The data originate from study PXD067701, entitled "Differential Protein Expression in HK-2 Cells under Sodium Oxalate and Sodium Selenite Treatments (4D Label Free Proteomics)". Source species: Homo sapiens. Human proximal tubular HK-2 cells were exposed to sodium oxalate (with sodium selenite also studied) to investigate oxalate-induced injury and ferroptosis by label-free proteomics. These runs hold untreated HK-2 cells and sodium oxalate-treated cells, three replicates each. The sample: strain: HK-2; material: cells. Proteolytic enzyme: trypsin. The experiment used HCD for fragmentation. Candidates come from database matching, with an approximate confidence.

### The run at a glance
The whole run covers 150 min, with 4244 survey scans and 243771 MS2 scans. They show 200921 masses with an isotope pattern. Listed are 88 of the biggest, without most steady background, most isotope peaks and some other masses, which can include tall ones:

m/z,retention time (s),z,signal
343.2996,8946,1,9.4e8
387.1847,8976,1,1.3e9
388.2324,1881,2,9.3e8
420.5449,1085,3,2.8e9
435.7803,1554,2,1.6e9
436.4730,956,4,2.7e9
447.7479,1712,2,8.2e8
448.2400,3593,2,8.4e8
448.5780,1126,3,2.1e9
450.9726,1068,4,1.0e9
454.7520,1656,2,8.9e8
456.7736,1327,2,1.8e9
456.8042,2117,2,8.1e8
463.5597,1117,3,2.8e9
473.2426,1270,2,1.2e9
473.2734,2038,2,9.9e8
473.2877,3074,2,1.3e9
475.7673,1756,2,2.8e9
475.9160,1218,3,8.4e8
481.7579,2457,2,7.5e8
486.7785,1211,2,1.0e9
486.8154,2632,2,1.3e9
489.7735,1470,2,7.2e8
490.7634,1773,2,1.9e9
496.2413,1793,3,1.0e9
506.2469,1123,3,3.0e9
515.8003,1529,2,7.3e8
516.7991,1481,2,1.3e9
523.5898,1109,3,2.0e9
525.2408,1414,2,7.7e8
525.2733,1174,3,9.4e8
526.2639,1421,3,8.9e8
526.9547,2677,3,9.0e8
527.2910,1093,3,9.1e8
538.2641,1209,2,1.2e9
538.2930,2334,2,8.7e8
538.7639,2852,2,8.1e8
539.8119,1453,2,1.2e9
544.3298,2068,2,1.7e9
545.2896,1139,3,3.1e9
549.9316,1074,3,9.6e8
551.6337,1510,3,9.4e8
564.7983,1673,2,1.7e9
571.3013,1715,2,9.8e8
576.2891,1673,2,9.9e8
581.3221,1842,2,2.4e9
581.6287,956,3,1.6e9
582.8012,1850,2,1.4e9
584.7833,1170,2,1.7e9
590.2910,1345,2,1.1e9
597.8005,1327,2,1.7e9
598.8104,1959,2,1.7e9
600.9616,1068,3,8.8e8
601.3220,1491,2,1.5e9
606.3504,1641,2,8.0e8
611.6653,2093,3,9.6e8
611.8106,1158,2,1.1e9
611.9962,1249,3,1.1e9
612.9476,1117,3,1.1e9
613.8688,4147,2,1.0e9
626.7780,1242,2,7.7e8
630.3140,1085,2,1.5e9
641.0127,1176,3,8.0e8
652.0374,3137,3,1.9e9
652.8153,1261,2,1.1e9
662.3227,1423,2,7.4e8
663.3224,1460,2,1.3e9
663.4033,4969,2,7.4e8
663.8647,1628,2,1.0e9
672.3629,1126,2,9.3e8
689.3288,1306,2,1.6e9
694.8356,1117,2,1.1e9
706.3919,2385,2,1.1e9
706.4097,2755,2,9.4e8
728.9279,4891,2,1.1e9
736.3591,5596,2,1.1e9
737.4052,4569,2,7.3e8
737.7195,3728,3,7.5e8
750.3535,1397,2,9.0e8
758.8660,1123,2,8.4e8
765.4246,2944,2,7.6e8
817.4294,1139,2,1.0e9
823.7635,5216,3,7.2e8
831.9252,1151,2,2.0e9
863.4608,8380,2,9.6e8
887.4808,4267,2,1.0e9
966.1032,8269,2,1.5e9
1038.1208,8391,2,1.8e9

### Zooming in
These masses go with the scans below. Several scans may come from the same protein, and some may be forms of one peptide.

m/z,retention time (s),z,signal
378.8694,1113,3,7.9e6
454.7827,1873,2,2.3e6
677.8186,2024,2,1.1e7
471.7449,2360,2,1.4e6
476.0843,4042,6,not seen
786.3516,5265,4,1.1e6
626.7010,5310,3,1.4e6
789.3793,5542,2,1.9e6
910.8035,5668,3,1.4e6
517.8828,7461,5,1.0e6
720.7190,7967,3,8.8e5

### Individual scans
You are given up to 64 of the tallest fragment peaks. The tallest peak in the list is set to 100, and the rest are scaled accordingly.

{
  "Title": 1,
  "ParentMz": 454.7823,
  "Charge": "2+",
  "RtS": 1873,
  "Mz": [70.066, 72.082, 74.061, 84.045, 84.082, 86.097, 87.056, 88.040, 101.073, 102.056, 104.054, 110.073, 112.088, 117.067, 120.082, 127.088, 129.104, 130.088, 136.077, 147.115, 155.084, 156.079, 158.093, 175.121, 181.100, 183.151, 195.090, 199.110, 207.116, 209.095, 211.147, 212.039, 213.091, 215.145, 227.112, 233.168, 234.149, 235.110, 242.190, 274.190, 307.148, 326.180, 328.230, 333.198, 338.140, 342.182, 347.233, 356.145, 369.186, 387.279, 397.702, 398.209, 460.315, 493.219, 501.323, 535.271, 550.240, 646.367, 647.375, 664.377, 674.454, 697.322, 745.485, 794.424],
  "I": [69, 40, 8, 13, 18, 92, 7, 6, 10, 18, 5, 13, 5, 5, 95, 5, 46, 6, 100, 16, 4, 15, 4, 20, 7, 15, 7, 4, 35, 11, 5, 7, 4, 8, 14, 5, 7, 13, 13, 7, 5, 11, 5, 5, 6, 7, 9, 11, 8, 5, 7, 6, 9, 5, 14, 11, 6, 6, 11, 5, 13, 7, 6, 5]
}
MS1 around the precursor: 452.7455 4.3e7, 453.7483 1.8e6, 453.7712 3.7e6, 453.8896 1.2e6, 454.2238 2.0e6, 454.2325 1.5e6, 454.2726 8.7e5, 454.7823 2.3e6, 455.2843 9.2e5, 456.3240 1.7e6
Call: YATIILSK
Confidence in the match: highly likely
Protein: Microsomal glutathione S-transferase 1 (MGST1, P10620)
Peak identities:
m/z 147.115: y1
m/z 234.149: y2
m/z 347.233: y3
m/z 460.315: y4
m/z 674.454: y6
m/z 745.485: y7
m/z 235.110: b2
m/z 129.104: y1-H2O
m/z 130.088: y1-NH3
m/z 207.116: a2
m/z 74.061: Imm-T
m/z 84.082: Imm-K-NH3
m/z 86.097: Imm-L/I
m/z 136.077: Imm-Y

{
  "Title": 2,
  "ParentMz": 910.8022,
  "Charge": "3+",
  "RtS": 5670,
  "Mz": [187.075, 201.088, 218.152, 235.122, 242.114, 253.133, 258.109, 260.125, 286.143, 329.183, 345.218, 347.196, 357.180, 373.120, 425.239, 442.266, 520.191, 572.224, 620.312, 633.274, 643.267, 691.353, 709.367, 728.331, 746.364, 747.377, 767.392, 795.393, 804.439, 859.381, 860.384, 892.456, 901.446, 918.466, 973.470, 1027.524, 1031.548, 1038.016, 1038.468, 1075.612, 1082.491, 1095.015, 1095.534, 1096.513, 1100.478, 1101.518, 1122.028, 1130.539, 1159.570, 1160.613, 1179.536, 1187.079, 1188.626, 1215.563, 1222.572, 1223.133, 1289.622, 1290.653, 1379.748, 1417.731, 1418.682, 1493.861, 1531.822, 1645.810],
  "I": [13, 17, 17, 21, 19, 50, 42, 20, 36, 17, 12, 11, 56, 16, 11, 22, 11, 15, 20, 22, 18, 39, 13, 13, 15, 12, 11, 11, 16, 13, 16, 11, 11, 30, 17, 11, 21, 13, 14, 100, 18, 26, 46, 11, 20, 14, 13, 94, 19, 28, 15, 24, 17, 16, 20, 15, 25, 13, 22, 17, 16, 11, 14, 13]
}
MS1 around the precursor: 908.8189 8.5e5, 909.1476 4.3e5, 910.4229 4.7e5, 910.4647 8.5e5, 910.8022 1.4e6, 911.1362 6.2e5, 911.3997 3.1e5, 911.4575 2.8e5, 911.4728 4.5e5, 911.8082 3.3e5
Call: VGEAIANENWDLKEEINIAC[Carbamidomethyl]IEAK as its M+1 isotope
Confidence in the match: almost certain
Protein: Alpha-catulin (CTNNAL1, Q9UBT7)
Peak identities:
m/z 218.152: y2
m/z 347.196: y3
m/z 620.312: y5
m/z 691.353: y6
m/z 804.439: y7
m/z 918.466: y8
m/z 1031.548: y9
m/z 1160.613: y10
m/z 1289.622: y11
m/z 1417.731: y12
m/z 709.367: y12^2
m/z 973.470: y16^2
m/z 1038.016: y17^2
m/z 1095.015: y18^2
m/z 1130.539: y19^2
m/z 1187.079: y20^2
m/z 286.143: b3
m/z 357.180: b4
m/z 329.183: y3-H2O
m/z 442.266: y4-H2O
m/z 901.446: y8-NH3
m/z 1122.028: y19-NH3^2
m/z 201.088: internal-EA
m/z 258.109: internal-GEA

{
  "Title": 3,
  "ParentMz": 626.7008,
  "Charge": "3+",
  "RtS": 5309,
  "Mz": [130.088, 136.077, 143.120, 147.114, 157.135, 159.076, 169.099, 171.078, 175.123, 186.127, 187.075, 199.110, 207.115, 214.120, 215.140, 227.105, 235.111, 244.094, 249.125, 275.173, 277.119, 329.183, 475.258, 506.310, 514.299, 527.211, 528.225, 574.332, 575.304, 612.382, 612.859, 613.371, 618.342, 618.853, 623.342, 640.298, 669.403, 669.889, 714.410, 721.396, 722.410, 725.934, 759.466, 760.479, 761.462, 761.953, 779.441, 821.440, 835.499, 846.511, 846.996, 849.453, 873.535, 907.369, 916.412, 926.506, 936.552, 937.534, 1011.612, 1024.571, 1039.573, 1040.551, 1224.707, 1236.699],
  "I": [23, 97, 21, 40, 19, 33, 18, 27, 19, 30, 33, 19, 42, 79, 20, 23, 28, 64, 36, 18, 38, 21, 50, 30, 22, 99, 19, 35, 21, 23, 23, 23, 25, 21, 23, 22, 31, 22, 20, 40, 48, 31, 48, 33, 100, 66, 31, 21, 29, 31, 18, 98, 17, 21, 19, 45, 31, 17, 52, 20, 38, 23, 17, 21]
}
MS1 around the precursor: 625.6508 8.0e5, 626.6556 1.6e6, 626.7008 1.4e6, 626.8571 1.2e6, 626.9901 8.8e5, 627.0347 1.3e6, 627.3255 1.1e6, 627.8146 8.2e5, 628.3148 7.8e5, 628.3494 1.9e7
Call: DAGIALLSITHRPSLWK
Confidence in the match: highly likely
Protein: ATP-binding cassette sub-family D member 1 (ABCD1, P33897)
Peak identities:
m/z 147.114: y1
m/z 1024.571: y8
m/z 1224.707: y10
m/z 612.859: y10^2
m/z 669.403: y11^2
m/z 725.934: y12^2
m/z 761.462: y13^2
m/z 846.511: y15^2
m/z 187.075: b2
m/z 244.094: b3
m/z 130.088: y1-NH3
m/z 937.534: b10-H2O
m/z 159.076: a2
Likely co-fragmented peptide: EFLPEGQDIGAFVAEQK, charge 3, m/z 626.66; its peaks: y2 275.173, b2 277.119, y4 475.258, y6 721.396, y8 849.453, b8 916.412

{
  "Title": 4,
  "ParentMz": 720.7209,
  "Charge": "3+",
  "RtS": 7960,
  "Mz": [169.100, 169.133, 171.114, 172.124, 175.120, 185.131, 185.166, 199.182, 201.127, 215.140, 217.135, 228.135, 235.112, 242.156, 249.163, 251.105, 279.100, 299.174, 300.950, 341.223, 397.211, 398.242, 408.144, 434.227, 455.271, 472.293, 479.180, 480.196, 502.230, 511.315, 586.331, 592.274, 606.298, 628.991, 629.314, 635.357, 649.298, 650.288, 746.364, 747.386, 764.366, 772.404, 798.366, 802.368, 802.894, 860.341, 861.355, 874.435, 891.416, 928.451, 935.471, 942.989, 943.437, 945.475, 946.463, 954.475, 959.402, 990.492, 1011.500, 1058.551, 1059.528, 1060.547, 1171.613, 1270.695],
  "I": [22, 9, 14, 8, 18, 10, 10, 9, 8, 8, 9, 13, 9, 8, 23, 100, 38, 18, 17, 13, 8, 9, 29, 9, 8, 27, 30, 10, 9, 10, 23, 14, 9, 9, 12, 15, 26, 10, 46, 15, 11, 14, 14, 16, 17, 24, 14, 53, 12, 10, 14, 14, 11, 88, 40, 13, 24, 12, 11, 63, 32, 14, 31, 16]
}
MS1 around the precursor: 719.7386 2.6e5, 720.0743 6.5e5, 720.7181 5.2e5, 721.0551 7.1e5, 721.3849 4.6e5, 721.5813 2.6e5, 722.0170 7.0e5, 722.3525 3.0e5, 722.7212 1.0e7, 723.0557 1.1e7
Call: DYEAIGIQVLLAQC[Carbamidomethyl]NPTVR
Confidence in the match: almost certain
Protein: Sulfate transporter (SLC26A2, P50443)
Peak identities:
m/z 175.120: y1
m/z 472.293: y4
m/z 586.331: y5
m/z 746.364: y6
m/z 874.435: y7
m/z 945.475: y8
m/z 1058.551: y9
m/z 1171.613: y10
m/z 1270.695: y11
m/z 279.100: b2
m/z 408.144: b3
m/z 479.180: b4
m/z 592.274: b5
m/z 649.298: b6
m/z 455.271: y4-NH3
m/z 228.135: y4-NH3^2
m/z 928.451: y8-NH3
m/z 251.105: a2
m/z 171.114: internal-IG
m/z 185.131: internal-AI
m/z 299.174: internal-GIQ
m/z 341.223: internal-IQV
m/z 398.242: internal-GIQV

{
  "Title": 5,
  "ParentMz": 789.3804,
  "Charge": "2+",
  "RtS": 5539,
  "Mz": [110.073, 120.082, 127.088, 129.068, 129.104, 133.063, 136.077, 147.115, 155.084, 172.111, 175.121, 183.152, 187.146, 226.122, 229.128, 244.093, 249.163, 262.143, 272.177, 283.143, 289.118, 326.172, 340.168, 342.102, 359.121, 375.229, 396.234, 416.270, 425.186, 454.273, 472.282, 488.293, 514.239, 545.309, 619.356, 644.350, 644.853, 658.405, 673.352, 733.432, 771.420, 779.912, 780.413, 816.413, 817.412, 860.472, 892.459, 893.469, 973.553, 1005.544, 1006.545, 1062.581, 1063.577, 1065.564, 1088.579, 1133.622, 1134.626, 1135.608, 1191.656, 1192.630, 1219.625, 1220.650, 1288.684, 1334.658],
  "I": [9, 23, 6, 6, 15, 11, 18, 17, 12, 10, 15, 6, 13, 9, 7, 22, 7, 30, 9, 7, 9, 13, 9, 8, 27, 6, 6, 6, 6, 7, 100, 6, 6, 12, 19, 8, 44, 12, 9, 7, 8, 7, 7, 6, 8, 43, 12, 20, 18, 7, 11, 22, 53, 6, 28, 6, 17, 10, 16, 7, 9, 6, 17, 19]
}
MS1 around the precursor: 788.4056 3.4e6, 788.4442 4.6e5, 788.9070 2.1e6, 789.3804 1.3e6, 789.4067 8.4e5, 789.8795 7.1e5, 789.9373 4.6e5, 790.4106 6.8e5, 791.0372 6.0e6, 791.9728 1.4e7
Call: DQDMDIAMIEQLR
Confidence in the match: almost certain
Protein: Leucine-rich repeat and calponin homology domain-containing protein 1 (LRCH1, Q9Y2L9)
Peak identities:
m/z 175.121: y1
m/z 416.270: y3
m/z 545.309: y4
m/z 658.405: y5
m/z 860.472: y7
m/z 973.553: y8
m/z 1088.579: y9
m/z 1219.625: y10
m/z 1334.658: y11
m/z 244.093: b2
m/z 359.121: b3
m/z 771.420: y6-H2O
m/z 342.102: b3-NH3

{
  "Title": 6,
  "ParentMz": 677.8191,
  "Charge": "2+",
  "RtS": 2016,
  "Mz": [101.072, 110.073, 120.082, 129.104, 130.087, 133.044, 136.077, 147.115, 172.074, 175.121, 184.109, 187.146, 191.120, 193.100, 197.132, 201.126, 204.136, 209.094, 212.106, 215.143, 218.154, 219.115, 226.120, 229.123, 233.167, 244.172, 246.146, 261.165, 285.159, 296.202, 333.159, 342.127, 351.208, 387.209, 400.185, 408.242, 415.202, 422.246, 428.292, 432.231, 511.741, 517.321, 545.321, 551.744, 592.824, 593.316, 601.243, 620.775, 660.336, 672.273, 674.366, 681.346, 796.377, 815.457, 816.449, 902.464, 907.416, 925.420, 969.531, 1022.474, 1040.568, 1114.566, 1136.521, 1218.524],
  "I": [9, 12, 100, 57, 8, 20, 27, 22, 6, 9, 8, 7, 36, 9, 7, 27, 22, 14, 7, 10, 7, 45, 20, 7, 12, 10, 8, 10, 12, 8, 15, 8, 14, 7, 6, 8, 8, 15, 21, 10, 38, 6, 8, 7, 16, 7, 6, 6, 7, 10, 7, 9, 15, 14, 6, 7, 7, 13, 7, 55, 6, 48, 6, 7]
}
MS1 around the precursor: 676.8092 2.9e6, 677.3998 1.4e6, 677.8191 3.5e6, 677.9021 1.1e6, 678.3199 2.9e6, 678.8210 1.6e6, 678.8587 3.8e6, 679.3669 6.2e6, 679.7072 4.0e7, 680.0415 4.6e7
Call: FANPEDC[Carbamidomethyl]VAFGK
Confidence in the match: almost certain
Protein: Microsomal glutathione S-transferase 1 (MGST1, P10620)
Peak identities:
m/z 147.115: y1
m/z 204.136: y2
m/z 351.208: y3
m/z 422.246: y4
m/z 681.346: y6
m/z 796.377: y7
m/z 925.420: y8
m/z 1022.474: y9
m/z 511.741: y9^2
m/z 1136.521: y10
m/z 219.115: b2
m/z 333.159: b3
m/z 129.104: y1-H2O
m/z 130.087: y1-NH3
m/z 907.416: y8-H2O
m/z 191.120: a2
m/z 184.109: internal-NP-CO
m/z 212.106: internal-NP
m/z 672.273: internal-PEDC[Carbamidomethyl]VA
m/z 120.082: Imm-F
m/z 133.044: Imm-C(cam)

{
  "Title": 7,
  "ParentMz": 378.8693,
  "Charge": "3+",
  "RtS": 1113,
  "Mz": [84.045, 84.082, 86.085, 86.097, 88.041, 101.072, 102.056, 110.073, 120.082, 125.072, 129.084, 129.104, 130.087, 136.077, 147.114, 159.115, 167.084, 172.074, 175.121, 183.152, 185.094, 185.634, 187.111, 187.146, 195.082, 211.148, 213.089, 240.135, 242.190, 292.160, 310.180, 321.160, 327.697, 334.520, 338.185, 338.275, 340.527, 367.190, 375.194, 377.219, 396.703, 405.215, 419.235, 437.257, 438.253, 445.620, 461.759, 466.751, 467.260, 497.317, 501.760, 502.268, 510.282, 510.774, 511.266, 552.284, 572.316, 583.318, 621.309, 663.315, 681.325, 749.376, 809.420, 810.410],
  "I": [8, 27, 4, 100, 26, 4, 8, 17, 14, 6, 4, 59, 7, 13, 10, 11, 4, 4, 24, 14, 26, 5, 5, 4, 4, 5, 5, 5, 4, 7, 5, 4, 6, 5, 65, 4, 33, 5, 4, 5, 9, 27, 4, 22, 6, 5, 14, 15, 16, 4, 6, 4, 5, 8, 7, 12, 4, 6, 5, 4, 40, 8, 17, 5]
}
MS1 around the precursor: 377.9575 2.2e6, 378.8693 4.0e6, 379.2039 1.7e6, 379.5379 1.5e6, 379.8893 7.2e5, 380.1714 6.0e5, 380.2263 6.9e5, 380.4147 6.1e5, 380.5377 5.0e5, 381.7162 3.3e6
Call: not identified

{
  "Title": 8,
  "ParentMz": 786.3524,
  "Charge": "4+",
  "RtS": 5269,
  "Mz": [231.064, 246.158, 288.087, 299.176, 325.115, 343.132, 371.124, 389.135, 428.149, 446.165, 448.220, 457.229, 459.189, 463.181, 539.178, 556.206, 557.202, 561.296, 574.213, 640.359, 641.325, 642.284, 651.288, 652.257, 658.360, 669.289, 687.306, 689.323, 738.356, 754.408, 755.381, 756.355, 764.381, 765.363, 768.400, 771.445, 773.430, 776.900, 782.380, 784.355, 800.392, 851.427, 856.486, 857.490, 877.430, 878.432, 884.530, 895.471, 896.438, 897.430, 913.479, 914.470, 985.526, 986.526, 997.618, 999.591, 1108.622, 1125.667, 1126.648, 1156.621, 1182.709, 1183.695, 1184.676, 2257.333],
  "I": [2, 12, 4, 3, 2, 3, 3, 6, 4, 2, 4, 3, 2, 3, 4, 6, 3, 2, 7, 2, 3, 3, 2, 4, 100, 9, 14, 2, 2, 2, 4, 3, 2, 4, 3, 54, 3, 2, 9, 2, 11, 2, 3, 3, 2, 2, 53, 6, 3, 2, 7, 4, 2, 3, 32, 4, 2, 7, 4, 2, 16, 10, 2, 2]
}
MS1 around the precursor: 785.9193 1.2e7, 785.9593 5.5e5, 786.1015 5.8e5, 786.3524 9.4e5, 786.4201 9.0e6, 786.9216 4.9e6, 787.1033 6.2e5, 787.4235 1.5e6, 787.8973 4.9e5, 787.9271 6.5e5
Call: no peptide assigned

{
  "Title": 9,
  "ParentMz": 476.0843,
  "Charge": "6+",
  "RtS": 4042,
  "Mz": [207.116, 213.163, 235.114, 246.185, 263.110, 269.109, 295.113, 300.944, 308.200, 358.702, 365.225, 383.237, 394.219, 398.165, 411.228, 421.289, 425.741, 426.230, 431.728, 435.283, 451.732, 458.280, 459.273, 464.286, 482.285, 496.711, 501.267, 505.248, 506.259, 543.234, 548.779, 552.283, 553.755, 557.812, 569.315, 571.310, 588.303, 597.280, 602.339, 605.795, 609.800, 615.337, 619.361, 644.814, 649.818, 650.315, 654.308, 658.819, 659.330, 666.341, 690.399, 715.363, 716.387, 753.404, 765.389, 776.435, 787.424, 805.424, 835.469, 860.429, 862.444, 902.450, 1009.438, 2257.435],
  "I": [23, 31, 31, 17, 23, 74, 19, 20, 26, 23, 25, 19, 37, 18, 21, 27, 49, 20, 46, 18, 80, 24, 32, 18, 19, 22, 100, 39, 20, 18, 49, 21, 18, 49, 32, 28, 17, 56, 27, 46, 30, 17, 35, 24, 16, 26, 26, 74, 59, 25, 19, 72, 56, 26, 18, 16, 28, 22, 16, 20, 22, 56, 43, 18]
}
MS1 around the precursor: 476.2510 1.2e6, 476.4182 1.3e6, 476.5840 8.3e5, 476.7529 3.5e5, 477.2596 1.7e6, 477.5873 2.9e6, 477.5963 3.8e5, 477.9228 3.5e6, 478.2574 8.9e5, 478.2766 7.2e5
Call: MHEQQFAHPPLLVLNSFGPHGMHVK
Confidence in the match: almost certain
Protein: Suppressor of SWI4 1 homolog (PPAN, Q9NQ55)
Peak identities:
m/z 246.185: y2
m/z 383.237: y3
m/z 571.310: y5
m/z 805.424: y7
m/z 862.444: y8
m/z 431.728: y8^2
m/z 505.248: y9^2
m/z 548.779: y10^2
m/z 605.795: y11^2
m/z 269.109: b2
m/z 1009.438: b8
m/z 553.755: b9^2
m/z 658.819: b11^2
m/z 715.363: b12^2
m/z 902.450: b24^3
m/z 597.280: y11-NH3^2
m/z 496.711: b8-NH3^2
m/z 649.818: b11-H2O^2
m/z 650.315: b11-NH3^2
m/z 308.200: internal-PPL

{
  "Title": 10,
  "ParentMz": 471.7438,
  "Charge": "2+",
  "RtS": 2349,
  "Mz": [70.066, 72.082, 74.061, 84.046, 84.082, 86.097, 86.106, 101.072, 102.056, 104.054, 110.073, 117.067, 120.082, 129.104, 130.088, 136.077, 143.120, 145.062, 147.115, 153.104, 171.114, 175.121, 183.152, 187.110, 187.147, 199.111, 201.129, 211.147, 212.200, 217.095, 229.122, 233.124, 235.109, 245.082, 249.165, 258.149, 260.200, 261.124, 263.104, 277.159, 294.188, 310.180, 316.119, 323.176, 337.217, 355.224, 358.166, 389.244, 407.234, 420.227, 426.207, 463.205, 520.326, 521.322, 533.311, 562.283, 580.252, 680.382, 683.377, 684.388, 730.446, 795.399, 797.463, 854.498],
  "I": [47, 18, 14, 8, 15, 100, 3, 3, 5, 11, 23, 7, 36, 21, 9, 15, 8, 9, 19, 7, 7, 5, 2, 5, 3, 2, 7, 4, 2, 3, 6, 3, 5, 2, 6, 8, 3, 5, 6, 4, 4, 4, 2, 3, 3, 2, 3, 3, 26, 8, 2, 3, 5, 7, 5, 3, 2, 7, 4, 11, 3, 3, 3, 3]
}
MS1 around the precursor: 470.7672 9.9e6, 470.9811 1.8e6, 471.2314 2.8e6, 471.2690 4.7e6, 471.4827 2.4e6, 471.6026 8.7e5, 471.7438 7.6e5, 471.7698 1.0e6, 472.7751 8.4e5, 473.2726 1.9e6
Call: FDFISGTR
Confidence in the match: more likely than not
Protein: Bifunctional 3'-phosphoadenosine 5'-phosphosulfate synthase 2 (PAPSS2, O95340), if the peptide is right
Peak identities:
m/z 175.121: y1
m/z 420.227: y4
m/z 533.311: y5
m/z 680.382: y6
m/z 795.399: y7
m/z 263.104: b2
m/z 258.149: y5-H2O^2
m/z 235.109: a2
m/z 74.061: Imm-T
m/z 86.097: Imm-L/I
m/z 120.082: Imm-F

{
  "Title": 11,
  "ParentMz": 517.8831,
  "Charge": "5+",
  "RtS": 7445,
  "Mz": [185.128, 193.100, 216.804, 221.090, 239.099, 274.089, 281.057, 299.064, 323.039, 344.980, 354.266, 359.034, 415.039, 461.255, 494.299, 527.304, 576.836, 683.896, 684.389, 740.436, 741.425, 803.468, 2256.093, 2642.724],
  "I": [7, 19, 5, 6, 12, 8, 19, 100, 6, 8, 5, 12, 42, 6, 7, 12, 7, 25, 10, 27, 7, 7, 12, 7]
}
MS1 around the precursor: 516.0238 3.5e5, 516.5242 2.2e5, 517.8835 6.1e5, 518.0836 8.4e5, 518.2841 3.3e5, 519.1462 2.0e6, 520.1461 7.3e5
Call: GYSEQDLEAILDVVHLHHILQR
Confidence in the match: highly likely
Protein: ATP-binding cassette sub-family D member 1 (ABCD1, P33897)
Peak identities:
m/z 803.468: y6
m/z 527.304: y8^2
m/z 576.836: y9^2
m/z 683.896: y11^2
m/z 740.436: y12^2
m/z 221.090: b2
m/z 193.100: a2

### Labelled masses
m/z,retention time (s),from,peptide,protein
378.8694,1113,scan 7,unknown,-
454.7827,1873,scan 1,YATIILSK,MGST1
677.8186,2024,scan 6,FANPEDC[Carbamidomethyl]VAFGK,MGST1
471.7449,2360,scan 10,FDFISGTR (uncertain),"PAPSS2, if the peptide is right"
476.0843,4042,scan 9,MHEQQFAHPPLLVLNSFGPHGMHVK,PPAN
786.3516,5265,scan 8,unknown,-
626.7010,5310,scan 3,DAGIALLSITHRPSLWK,ABCD1
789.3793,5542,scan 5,DQDMDIAMIEQLR,LRCH1
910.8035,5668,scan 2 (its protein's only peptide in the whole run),VGEAIANENWDLKEEINIAC[Carbamidomethyl]IEAK as its M+1 isotope,CTNNAL1 (rests on one peptide)
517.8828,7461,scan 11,GYSEQDLEAILDVVHLHHILQR,ABCD1
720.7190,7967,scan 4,DYEAIGIQVLLAQC[Carbamidomethyl]NPTVR,SLC26A2

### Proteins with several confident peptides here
- Scans 1 and 6: 2 peptides of Microsomal glutathione S-transferase 1 (MGST1, P10620). These scans cover residues 19-26 and 44-55 of its 155 residues.
- Scans 3 and 11: 2 peptides of ATP-binding cassette sub-family D member 1 (ABCD1, P33897). These scans cover residues 570-591 and 649-665 of its 745 residues.